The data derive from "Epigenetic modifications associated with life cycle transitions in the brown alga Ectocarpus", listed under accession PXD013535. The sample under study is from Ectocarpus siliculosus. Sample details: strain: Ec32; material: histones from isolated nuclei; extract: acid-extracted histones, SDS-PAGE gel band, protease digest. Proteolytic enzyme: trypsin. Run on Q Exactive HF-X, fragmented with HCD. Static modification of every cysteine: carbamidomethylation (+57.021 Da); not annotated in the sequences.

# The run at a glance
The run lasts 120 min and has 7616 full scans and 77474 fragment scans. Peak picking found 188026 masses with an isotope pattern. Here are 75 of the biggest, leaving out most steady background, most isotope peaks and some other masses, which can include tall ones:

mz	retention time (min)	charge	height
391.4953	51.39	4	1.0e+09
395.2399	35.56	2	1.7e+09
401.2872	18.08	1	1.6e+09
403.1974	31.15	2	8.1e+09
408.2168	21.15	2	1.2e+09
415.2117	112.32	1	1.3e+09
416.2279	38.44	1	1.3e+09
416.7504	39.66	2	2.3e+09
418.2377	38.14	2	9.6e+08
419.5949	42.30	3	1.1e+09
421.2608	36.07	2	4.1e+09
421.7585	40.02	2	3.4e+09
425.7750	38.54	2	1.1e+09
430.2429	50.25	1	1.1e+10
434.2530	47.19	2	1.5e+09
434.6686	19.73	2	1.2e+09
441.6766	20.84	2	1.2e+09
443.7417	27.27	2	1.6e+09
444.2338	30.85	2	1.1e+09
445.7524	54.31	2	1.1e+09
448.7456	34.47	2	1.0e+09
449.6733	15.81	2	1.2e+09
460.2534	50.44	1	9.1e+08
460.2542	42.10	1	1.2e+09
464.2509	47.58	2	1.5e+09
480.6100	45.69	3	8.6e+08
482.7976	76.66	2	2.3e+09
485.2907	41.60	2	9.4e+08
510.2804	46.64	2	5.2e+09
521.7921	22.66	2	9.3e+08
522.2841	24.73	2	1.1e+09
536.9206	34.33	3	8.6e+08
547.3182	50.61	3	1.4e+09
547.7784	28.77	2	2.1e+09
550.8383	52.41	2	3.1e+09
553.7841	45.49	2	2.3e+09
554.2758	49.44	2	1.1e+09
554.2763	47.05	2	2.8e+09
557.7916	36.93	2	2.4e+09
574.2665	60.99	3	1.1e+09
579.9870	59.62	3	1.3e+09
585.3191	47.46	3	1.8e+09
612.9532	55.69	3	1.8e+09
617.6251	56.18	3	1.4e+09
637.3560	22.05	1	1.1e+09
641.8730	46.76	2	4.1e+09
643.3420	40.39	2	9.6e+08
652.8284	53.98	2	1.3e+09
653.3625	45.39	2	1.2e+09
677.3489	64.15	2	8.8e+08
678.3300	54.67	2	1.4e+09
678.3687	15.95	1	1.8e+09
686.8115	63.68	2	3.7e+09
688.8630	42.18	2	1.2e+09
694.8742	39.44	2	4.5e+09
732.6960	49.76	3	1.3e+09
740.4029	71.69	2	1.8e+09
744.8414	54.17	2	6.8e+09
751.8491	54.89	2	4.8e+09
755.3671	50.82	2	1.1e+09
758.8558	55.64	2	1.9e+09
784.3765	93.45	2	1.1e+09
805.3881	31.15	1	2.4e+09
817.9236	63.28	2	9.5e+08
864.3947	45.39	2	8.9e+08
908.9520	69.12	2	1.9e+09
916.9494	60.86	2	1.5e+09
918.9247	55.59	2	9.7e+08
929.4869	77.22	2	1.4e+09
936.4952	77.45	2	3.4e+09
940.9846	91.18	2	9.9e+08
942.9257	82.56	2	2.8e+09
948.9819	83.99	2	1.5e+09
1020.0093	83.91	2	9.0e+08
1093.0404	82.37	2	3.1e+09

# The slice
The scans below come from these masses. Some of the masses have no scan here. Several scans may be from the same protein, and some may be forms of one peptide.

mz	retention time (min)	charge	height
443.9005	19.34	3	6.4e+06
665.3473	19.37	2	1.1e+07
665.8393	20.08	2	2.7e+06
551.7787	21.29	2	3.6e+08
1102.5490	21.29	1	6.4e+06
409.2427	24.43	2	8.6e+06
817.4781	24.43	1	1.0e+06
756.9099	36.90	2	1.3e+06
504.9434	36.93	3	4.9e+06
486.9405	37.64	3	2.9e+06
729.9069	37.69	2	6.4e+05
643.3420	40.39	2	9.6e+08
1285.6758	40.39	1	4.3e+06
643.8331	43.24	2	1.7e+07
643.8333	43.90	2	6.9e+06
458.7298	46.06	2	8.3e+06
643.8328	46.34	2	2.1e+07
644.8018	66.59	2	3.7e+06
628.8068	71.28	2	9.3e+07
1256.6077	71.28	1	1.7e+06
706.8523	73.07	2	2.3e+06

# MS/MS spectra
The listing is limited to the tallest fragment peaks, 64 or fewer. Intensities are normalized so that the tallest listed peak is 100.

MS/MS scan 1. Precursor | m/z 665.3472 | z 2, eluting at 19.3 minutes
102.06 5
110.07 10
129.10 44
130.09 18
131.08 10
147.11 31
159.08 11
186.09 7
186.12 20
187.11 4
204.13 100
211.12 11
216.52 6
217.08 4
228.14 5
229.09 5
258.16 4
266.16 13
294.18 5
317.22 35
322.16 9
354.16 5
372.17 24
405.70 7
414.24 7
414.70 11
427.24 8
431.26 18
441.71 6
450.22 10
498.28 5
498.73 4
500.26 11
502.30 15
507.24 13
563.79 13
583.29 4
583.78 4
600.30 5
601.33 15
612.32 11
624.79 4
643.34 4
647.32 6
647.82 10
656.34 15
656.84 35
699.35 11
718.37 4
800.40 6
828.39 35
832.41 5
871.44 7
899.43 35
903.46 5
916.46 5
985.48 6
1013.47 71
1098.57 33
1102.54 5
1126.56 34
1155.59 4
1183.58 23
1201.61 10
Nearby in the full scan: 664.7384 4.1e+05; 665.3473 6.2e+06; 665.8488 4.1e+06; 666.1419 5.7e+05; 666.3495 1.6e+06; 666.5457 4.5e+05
Ion assignments: 147.11 [y1], 204.13 [y2], 317.22 [y3], 431.26 [y4], 502.30 [y5], 718.37 [y7], 832.41 [y8], 903.46 [y9], 1102.54 [y11], 228.14 [b2], 427.24 [b4], 498.28 [b5], 612.32 [b6], 699.35 [b7], 828.39 [b8], 414.70 [b8++], 899.43 [b9], 450.22 [b9++], 1013.47 [b10], 507.24 [b10++], 1126.56 [b11], 563.79 [b11++], 1183.58 [b12], 129.10 [y1-H2O], 130.09 [y1-NH3], 186.12 [y2-H2O], 187.11 [y2-NH3], 414.24 [y4-NH3], 211.12 [b2-NH3], 405.70 [b8-H2O++], 441.71 [b9-NH3++], 498.73 [b10-NH3++], 583.29 [b12-H2O++], 583.78 [b12-NH3++], 800.40 [a8], 871.44 [a9], 985.48 [a10], 1098.57 [a11], 656.34 [parent-H2O++], 656.84 [parent-NH3++], 186.09 [AN internal], 217.08 [SE internal], 102.06 [E immonium]
Candidates:
1. ARAQANSEANLGK, 0.99

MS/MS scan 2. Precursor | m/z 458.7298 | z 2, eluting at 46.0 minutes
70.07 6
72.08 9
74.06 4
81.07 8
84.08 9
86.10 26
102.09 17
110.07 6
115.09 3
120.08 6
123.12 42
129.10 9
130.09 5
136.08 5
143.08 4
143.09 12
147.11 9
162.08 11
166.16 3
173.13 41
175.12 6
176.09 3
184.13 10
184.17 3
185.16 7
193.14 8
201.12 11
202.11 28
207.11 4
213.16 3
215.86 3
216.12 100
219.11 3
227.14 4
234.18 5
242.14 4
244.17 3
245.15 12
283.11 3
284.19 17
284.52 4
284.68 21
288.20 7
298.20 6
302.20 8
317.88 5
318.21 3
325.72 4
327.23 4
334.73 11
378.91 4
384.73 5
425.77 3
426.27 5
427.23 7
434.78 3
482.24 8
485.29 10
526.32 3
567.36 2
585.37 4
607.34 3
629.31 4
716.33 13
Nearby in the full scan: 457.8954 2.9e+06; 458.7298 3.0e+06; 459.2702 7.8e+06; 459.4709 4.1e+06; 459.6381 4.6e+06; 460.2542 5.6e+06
Ion assignments: 175.12 [y1], 482.24 [y4], 629.31 [y5], 716.33 [y6], 201.12 [b2], 173.13 [a2], 86.10 [L/I immonium], 120.08 [F immonium], 136.08 [Y immonium]
Candidates:
1. SLSFSYGR, 0.55

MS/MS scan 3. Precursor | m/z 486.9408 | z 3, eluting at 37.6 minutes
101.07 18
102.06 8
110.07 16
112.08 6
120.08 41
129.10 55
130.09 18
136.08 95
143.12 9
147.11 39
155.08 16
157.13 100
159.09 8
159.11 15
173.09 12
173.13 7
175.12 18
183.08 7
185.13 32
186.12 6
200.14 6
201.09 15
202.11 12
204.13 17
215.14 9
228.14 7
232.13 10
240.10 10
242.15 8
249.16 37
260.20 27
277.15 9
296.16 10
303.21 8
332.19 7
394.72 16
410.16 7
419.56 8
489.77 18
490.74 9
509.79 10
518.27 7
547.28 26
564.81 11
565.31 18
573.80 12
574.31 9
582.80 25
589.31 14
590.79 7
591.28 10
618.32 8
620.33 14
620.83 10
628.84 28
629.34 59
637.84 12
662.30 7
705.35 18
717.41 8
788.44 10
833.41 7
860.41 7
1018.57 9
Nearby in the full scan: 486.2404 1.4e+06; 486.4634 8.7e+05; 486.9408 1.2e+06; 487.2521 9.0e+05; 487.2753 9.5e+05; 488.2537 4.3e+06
Ion assignments: 147.11 [y1], 204.13 [y2], 332.19 [y3], 518.27 [y4], 589.31 [y5], 717.41 [y6], 1018.57 [y9], 509.79 [y9++], 637.84 [y11++], 185.13 [b2], 129.10 [y1-H2O], 130.09 [y1-NH3], 186.12 [y2-H2O], 564.81 [y10-H2O++], 565.31 [y10-NH3++], 628.84 [y11-H2O++], 296.16 [b3-NH3], 157.13 [a2], 101.07 [Q immonium], 159.09 [W immonium]
Candidates:
1. ALQQSTLKAWQGK, 0.99
Probably mixed in: YLAEFQSAEDRK, charge 3, m/z 486.24; its peaks: 277.15 [b2], 303.21 [y2], 547.28 [y4], 618.32 [y5], 705.35 [y6], 833.41 [y7]

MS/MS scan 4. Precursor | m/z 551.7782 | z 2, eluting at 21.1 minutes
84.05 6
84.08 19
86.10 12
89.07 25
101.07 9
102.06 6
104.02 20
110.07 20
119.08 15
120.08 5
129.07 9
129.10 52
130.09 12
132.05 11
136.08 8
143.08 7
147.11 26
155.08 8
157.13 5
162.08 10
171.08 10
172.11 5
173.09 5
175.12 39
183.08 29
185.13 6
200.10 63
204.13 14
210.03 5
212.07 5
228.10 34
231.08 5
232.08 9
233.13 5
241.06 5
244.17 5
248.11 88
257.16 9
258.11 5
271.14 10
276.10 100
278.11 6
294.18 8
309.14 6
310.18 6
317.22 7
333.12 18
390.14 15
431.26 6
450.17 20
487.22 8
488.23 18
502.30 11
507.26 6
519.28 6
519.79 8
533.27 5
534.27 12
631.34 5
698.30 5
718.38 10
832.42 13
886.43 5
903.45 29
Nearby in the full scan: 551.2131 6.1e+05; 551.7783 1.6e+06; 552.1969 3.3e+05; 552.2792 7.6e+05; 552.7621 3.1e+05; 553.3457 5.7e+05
Relative to scan 1, the neutral mass is about 227.14 Da lighter. Recurring here: scan 1's y1, y2, y3, y4, y5, y7, y8 and y9. Shifted by that mass: scan 1's b4 to 200.10 (b2 here), b5 to 271.14 (b3 here).
Ion assignments: 147.11 [y1], 204.13 [y2], 317.22 [y3], 431.26 [y4], 502.30 [y5], 631.34 [y6], 718.38 [y7], 832.42 [y8], 903.45 [y9], 200.10 [b2], 271.14 [b3], 129.10 [y1-H2O], 130.09 [y1-NH3], 886.43 [y9-NH3], 507.26 [y10-H2O++], 183.08 [b2-NH3], 172.11 [a2], 84.05 [E-H2O immonium], 84.08 [K-NH3 immonium], 86.10 [L/I immonium], 101.07 [Q immonium], 102.06 [E immonium]
Candidates:
1. AQANSEANLGK, 0.99

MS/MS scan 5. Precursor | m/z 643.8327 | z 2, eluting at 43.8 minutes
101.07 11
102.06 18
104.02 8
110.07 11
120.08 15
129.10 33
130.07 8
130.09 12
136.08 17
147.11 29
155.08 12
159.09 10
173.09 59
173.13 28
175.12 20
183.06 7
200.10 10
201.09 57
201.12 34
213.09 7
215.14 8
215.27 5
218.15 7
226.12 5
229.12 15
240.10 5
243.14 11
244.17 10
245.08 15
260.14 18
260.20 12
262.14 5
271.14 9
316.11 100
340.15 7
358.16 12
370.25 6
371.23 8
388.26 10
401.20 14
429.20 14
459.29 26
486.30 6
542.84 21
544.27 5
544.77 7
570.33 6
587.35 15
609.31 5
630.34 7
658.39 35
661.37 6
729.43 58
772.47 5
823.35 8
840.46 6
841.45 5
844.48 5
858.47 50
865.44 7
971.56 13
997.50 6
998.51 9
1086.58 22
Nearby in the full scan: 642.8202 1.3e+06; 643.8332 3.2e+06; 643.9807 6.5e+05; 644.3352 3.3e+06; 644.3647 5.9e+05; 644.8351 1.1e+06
Ion assignments: 147.11 [y1], 260.20 [y2], 388.26 [y3], 459.29 [y4], 587.35 [y5], 658.39 [y6], 729.43 [y7], 858.47 [y8], 971.56 [y9], 1086.58 [y10], 201.09 [b2], 316.11 [b3], 429.20 [b4], 129.10 [y1-H2O], 130.09 [y1-NH3], 370.25 [y3-H2O], 570.33 [y5-NH3], 840.46 [y8-H2O], 173.09 [a2], 401.20 [a4], 200.10 [AQ internal], 201.12 [N[+0.9840]L-CO internal], 215.14 [LE-CO internal], 229.12 [N[+0.9840]L internal], 243.14 [LE internal], 245.08 [EN[+0.9840] internal], 271.14 [AAQ internal], 340.15 [EN[+0.9840]L-H2O internal], 358.16 [EN[+0.9840]L internal], 101.07 [Q immonium], 102.06 [E immonium]
Candidates:
1. AEN[+0.9840]LEAAQAQLK, 0.99

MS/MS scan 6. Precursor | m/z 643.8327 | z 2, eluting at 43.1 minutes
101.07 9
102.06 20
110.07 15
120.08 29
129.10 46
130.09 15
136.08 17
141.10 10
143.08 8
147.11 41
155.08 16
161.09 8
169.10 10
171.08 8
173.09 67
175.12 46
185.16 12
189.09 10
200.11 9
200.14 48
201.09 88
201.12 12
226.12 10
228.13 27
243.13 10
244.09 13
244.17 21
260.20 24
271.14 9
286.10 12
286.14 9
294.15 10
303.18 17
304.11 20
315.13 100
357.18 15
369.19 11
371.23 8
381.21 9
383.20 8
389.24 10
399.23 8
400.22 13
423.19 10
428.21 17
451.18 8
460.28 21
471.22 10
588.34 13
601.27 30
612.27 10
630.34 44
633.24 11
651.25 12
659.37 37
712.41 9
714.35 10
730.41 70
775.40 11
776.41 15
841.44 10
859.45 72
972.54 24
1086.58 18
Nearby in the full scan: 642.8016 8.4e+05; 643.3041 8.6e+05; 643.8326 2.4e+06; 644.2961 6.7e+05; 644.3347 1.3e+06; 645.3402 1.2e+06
Same precursor as scan 5. A modification may sit on another residue here, which would move the fragments between the two sites. Shared peaks include scan 5's b2, y1, y2 and y10.
Ion assignments: 147.11 [y1], 260.20 [y2], 389.24 [y3], 460.28 [y4], 588.34 [y5], 659.37 [y6], 730.41 [y7], 859.45 [y8], 972.54 [y9], 1086.58 [y10], 201.09 [b2], 315.13 [b3], 428.21 [b4], 129.10 [y1-H2O], 130.09 [y1-NH3], 371.23 [y3-H2O], 841.44 [y8-H2O], 173.09 [a2], 400.22 [a4], 143.08 [AA internal], 200.14 [NL-CO internal], 228.13 [NL internal], 243.13 [LE internal], 244.09 [EN internal], 271.14 [AAQ internal], 357.18 [ENL internal], 101.07 [Q immonium], 102.06 [E immonium]
Candidates:
1. AENLEAAQAQ[+0.9840]LK, 0.99

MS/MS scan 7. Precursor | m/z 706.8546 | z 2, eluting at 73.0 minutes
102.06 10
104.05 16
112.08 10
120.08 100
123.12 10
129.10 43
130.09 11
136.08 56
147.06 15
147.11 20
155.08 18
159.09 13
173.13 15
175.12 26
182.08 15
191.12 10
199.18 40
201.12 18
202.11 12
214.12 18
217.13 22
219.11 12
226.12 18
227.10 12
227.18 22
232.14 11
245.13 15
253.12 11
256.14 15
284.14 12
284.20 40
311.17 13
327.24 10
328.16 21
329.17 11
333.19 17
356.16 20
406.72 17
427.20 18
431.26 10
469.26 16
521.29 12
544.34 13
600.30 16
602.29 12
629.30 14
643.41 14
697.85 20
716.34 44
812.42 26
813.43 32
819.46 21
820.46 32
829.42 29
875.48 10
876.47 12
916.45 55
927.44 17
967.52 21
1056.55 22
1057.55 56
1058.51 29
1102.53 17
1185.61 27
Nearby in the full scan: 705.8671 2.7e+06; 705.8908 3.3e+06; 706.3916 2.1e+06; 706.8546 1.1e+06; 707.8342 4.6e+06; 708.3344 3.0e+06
Ion assignments: 175.12 [y1], 232.14 [y2], 629.30 [y5], 716.34 [y6], 829.42 [y7], 916.45 [y8], 1102.53 [y9], 600.30 [y10++], 214.12 [b2], 311.17 [b3], 129.10 [a1], 697.85 [parent-H2O++], 120.08 [F immonium], 136.08 [Y immonium], 159.09 [W immonium]
Candidates:
1. K[+27.9949]GPWSLSFSYGR, 0.55

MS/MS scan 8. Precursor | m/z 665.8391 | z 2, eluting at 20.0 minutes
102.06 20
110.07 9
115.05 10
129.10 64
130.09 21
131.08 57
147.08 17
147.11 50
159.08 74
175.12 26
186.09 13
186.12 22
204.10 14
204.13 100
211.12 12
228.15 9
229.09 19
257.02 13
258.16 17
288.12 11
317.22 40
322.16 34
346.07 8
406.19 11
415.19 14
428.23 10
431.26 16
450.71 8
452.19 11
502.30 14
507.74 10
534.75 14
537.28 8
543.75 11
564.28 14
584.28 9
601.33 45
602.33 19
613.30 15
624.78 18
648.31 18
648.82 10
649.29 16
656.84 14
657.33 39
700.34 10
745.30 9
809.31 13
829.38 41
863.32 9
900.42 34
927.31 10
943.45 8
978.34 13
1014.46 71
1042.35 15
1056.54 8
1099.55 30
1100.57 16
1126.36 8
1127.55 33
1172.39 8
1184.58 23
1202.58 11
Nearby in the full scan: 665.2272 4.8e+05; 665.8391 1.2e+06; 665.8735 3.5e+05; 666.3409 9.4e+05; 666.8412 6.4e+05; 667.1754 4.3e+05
Against scan 1, this peptide measures about 0.98 Da heavier. Shared peaks include that scan's b2, y1, y2, y3, y4 and y5. Moved by the same mass, divided by the ion's charge: scan 1's b4 to 428.23, b6 to 613.30, b7 to 700.34, b8 to 829.38, b8++ to 415.19.
Ion assignments: 147.11 [y1], 204.13 [y2], 317.22 [y3], 431.26 [y4], 502.30 [y5], 228.15 [b2], 428.23 [b4], 613.30 [b6], 700.34 [b7], 829.38 [b8], 415.19 [b8++], 900.42 [b9], 450.71 [b9++], 1014.46 [b10], 507.74 [b10++], 1127.55 [b11], 564.28 [b11++], 1184.58 [b12], 129.10 [y1-H2O], 130.09 [y1-NH3], 186.12 [y2-H2O], 211.12 [b2-NH3], 406.19 [b8-H2O++], 1099.55 [a11], 657.33 [parent-NH3++], 186.09 [AN internal], 288.12 [SEA internal], 102.06 [E immonium]
Candidates:
1. ARAQ[+0.9840]ANSEANLGK, 0.95

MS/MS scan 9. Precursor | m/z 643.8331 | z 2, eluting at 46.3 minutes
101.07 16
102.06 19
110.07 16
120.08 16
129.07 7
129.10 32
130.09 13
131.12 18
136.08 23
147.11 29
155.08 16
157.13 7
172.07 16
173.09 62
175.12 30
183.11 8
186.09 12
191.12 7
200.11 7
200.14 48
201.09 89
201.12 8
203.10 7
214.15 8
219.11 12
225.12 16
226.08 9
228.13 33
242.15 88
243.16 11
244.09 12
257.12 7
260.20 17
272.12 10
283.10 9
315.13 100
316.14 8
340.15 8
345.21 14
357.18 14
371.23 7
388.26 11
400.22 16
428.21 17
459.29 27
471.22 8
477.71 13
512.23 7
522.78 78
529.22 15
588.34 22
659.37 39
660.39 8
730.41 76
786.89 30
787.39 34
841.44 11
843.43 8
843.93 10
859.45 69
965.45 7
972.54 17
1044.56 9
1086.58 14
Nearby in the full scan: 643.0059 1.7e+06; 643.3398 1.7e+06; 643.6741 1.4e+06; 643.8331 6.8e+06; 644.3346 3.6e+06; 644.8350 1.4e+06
The same precursor as scan 5, but 2 min later. A modification may sit on another residue here, which would move the fragments between the two sites. Recurring here: that scan's b2, y1, y2, y3, y4 and y10.
Ion assignments: 147.11 [y1], 260.20 [y2], 388.26 [y3], 459.29 [y4], 588.34 [y5], 659.37 [y6], 730.41 [y7], 859.45 [y8], 972.54 [y9], 1086.58 [y10], 201.09 [b2], 315.13 [b3], 428.21 [b4], 129.10 [y1-H2O], 130.09 [y1-NH3], 371.23 [y3-NH3], 841.44 [y8-H2O], 173.09 [a2], 200.14 [NL-CO internal], 214.15 [QL-CO internal], 226.08 [EN-H2O internal], 228.13 [NL internal], 242.15 [QL internal], 244.09 [EN internal], 272.12 [EAA internal], 357.18 [ENL internal], 101.07 [Q immonium], 102.06 [E immonium]
Candidates:
1. AENLEAAQ[+0.9840]AQLK, 0.99

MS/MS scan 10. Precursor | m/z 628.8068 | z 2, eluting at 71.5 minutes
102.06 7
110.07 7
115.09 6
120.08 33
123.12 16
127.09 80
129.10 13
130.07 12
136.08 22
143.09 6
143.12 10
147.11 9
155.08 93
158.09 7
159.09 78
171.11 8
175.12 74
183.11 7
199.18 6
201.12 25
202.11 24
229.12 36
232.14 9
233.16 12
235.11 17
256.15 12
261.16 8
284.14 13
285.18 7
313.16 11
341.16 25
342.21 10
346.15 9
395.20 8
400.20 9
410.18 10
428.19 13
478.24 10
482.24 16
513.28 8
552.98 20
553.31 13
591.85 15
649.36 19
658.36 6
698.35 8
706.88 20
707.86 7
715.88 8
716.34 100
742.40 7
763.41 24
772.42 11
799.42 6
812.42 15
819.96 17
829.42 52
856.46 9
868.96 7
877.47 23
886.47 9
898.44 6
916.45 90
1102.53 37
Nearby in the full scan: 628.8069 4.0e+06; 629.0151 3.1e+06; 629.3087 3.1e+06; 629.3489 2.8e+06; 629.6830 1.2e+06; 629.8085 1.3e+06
Ion assignments: 175.12 [y1], 232.14 [y2], 395.20 [y3], 482.24 [y4], 716.34 [y6], 829.42 [y7], 916.45 [y8], 1102.53 [y9], 155.08 [b2], 341.16 [b3], 428.19 [b4], 158.09 [y1-NH3], 898.44 [y8-H2O], 410.18 [b4-H2O], 127.09 [a2], 313.16 [a3], 400.20 [a4], 183.11 [SL-H2O internal], 201.12 [SL internal], 235.11 [SF internal], 256.15 [PW-CO internal], 284.14 [PW internal], 120.08 [F immonium], 136.08 [Y immonium], 159.09 [W immonium]
Candidates:
1. GPWSLSFSYGR, 0.99

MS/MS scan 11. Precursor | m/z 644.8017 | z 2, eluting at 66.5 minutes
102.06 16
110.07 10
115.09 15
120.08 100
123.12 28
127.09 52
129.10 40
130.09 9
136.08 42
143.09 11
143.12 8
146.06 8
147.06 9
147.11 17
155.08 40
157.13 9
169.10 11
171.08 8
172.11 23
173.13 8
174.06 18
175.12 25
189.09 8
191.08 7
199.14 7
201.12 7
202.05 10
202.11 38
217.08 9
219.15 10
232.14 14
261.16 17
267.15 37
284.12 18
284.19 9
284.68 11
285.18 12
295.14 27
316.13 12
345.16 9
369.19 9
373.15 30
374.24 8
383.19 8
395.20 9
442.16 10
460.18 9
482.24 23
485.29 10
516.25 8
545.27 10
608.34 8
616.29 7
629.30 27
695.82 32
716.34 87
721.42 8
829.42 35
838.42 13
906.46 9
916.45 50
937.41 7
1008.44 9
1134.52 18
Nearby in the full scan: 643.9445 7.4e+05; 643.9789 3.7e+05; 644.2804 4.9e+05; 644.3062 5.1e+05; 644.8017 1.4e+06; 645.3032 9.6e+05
Compared with scan 10, this peptide measures about 31.99 Da heavier. Recurring here: scan 10's b2, y1, y2, y3, y4, y6, y7 and y8. Moved by the same mass: that scan's b3 to 373.15, y9 to 1134.52.
Ion assignments: 175.12 [y1], 232.14 [y2], 395.20 [y3], 482.24 [y4], 629.30 [y5], 716.34 [y6], 829.42 [y7], 916.45 [y8], 1134.52 [y9], 616.29 [y10++], 155.08 [b2], 373.15 [b3], 127.09 [a2], 345.16 [a3], 173.13 [SL-CO internal], 201.12 [SL internal], 316.13 [PW[+31.9898] internal], 120.08 [F immonium], 136.08 [Y immonium]
Candidates:
1. GPW[+31.9898]SLSFSYGR, 0.90

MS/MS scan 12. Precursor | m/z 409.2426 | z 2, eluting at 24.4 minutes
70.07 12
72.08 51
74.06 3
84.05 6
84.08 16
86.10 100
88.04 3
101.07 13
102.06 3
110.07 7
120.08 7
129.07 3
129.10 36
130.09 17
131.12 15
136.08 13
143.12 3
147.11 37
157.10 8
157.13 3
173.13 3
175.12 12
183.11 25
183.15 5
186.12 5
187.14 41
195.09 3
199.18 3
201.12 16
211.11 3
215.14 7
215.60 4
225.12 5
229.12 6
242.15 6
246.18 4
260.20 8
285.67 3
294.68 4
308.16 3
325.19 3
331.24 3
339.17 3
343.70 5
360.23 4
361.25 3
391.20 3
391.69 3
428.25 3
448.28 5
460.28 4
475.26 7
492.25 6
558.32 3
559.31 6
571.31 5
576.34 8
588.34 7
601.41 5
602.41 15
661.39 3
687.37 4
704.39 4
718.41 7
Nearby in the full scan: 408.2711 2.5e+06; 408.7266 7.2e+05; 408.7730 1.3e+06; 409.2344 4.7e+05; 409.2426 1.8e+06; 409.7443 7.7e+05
Ion assignments: 147.11 [y1], 260.20 [y2], 361.25 [y3], 448.28 [y4], 576.34 [y5], 704.39 [y6], 242.15 [b2], 129.10 [y1-H2O], 130.09 [y1-NH3], 558.32 [y5-H2O], 559.31 [y5-NH3], 687.37 [y6-NH3], 343.70 [y6-H2O++], 225.12 [b2-NH3], 74.06 [T immonium], 84.05 [Q-NH3 immonium], 84.08 [K-NH3 immonium], 86.10 [L/I immonium], 101.07 [Q immonium]
Candidates:
1. LQQSTLK, 0.95

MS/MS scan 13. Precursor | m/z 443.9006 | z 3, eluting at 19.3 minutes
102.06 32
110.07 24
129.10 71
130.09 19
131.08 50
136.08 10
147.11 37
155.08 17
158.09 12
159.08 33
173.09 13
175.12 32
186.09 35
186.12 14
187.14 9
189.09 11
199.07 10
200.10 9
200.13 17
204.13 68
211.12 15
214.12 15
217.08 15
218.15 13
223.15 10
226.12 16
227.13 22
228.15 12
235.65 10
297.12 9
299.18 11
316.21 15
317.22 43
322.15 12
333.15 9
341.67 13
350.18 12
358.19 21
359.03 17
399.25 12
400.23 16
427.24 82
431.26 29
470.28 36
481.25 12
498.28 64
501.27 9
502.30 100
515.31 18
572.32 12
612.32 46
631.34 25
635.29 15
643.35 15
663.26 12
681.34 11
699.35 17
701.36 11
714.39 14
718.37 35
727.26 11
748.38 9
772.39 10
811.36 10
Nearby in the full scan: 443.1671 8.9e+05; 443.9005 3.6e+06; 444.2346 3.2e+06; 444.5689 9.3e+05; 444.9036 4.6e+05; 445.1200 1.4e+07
The same neutral mass as scan 1, at another charge and at about the same time. Recurring here: scan 1's b6, b7, y1, y2, y3, y4, y5 and y7.
Ion assignments: 147.11 [y1], 204.13 [y2], 317.22 [y3], 431.26 [y4], 502.30 [y5], 631.34 [y6], 718.37 [y7], 228.15 [b2], 299.18 [b3], 427.24 [b4], 214.12 [b4++], 498.28 [b5], 612.32 [b6], 699.35 [b7], 350.18 [b7++], 129.10 [y1-H2O], 130.09 [y1-NH3], 186.12 [y2-H2O], 211.12 [b2-NH3], 481.25 [b5-NH3], 681.34 [b7-H2O], 470.28 [a5], 158.09 [AN-CO internal], 186.09 [AN internal], 189.09 [SE-CO internal], 199.07 [SE-H2O internal], 200.10 [AQ internal], 217.08 [SE internal], 102.06 [E immonium]
Candidates:
1. ARAQANSEANLGK, 0.99

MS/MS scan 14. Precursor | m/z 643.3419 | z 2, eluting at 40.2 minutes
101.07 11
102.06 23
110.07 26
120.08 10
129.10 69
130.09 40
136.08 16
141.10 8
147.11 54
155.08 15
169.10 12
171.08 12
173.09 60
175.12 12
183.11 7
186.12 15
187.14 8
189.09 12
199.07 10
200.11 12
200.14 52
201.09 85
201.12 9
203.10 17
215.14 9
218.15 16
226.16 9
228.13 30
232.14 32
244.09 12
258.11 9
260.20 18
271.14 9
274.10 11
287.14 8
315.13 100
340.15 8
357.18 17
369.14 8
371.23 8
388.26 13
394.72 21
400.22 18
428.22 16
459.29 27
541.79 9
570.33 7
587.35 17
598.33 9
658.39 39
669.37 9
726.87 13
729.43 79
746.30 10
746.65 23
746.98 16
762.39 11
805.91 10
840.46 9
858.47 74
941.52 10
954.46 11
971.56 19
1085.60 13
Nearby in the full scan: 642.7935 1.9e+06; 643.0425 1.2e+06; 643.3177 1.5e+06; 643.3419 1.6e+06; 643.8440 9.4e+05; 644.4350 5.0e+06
Relative to scan 5, this peptide measures about 0.98 Da lighter. Recurring here: that scan's y2, y3, y4, y5, y6, y7, y8 and y9. Shifted by that mass: that scan's b3 to 315.13, b4 to 428.22, y10 to 1085.60.
Ion assignments: 147.11 [y1], 260.20 [y2], 388.26 [y3], 459.29 [y4], 587.35 [y5], 658.39 [y6], 729.43 [y7], 858.47 [y8], 971.56 [y9], 1085.60 [y10], 201.09 [b2], 315.13 [b3], 428.22 [b4], 129.10 [y1-H2O], 130.09 [y1-NH3], 371.23 [y3-NH3], 570.33 [y5-NH3], 840.46 [y8-H2O], 173.09 [a2], 287.14 [a3], 400.22 [a4], 200.14 [NL-CO internal], 228.13 [NL internal], 244.09 [EN internal], 271.14 [AAQ internal], 357.18 [ENL internal], 101.07 [Q immonium], 102.06 [E immonium]
Candidates:
1. AENLEAAQAQLK, 0.99

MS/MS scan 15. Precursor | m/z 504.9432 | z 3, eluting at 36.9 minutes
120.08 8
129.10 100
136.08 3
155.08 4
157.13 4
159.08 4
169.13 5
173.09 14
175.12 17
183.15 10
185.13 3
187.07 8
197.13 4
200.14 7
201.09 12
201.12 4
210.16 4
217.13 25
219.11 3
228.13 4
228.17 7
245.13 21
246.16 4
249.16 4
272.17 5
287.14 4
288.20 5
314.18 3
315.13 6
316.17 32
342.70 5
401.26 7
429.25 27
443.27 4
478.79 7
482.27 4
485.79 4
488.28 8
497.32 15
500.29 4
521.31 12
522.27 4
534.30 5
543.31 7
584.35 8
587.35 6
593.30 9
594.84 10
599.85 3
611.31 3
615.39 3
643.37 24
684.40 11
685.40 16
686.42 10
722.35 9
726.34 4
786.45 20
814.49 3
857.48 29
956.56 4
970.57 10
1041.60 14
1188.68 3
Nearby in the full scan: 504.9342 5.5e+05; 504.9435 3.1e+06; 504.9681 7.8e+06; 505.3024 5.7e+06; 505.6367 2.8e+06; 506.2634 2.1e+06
Relative to scan 14, the neutral mass is about 227.14 Da heavier. Shared peaks include scan 14's b2 and b3. Shifted by that mass: that scan's y3 to 615.39 (y5 here), y4 to 686.42 (y6 here), y5 to 814.49 (y7 here), y7 to 956.56 (y9 here).
Ion assignments: 175.12 [y1], 246.16 [y2], 615.39 [y5], 686.42 [y6], 814.49 [y7], 443.27 [y8++], 956.56 [y9], 478.79 [y9++], 543.31 [y10++], 599.85 [y11++], 201.09 [b2], 315.13 [b3], 534.30 [y10-H2O++], 173.09 [a2], 287.14 [a3]
Candidates:
1. AENLEAAQAQLKAR, 0.99
Probably mixed in: KVPFAIATTSPKPR, charge 3, m/z 504.97; its peaks: 228.17 [b2], 272.17 [y2], 497.32 [y4], 584.35 [y5], 685.40 [y6], 786.45 [y7], 857.48 [y8], 970.57 [y9], 1041.60 [y10], 1188.68 [y11]

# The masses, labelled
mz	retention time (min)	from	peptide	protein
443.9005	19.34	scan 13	ARAQANSEANLGK	FBA1
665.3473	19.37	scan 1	ARAQANSEANLGK	FBA1
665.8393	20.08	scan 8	ARAQ[+0.9840]ANSEANLGK	FBA1
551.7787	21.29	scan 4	AQANSEANLGK	FBA1
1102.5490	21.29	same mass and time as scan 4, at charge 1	AQANSEANLGK	FBA1
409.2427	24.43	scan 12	LQQSTLK	FBA1
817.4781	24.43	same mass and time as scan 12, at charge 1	LQQSTLK	FBA1
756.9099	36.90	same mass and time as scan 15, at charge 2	AENLEAAQAQLKAR	FBA1
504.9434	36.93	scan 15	AENLEAAQAQLKAR	FBA1
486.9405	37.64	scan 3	ALQQSTLKAWQGK	FBA1
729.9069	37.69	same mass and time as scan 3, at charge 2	ALQQSTLKAWQGK	FBA1
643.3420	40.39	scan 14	AENLEAAQAQLK	FBA1
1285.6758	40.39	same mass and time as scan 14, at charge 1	AENLEAAQAQLK	FBA1
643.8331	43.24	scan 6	AENLEAAQAQ[+0.9840]LK	FBA1
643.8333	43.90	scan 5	AEN[+0.9840]LEAAQAQLK	FBA1
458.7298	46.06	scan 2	SLSFSYGR (uncertain)	FBA1, if the peptide is right
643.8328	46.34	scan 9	AENLEAAQ[+0.9840]AQLK	FBA1
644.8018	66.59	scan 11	GPW[+31.9898]SLSFSYGR	FBA1
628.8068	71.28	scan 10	GPWSLSFSYGR	FBA1
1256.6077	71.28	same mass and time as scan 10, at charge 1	GPWSLSFSYGR	FBA1
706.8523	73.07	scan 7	K[+27.9949]GPWSLSFSYGR (uncertain)	FBA1, if the peptide is right

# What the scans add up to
- Scans 1, 3, 4, 5, 6, 8, 9, 10, 11, 12, 13, 14 and 15: 7 peptides of Fructose-bisphosphate aldolase (FBA1, D7FNZ9). These scans cover residues 329-377 of its 397 residues. Scans 2 and 7 may belong here too.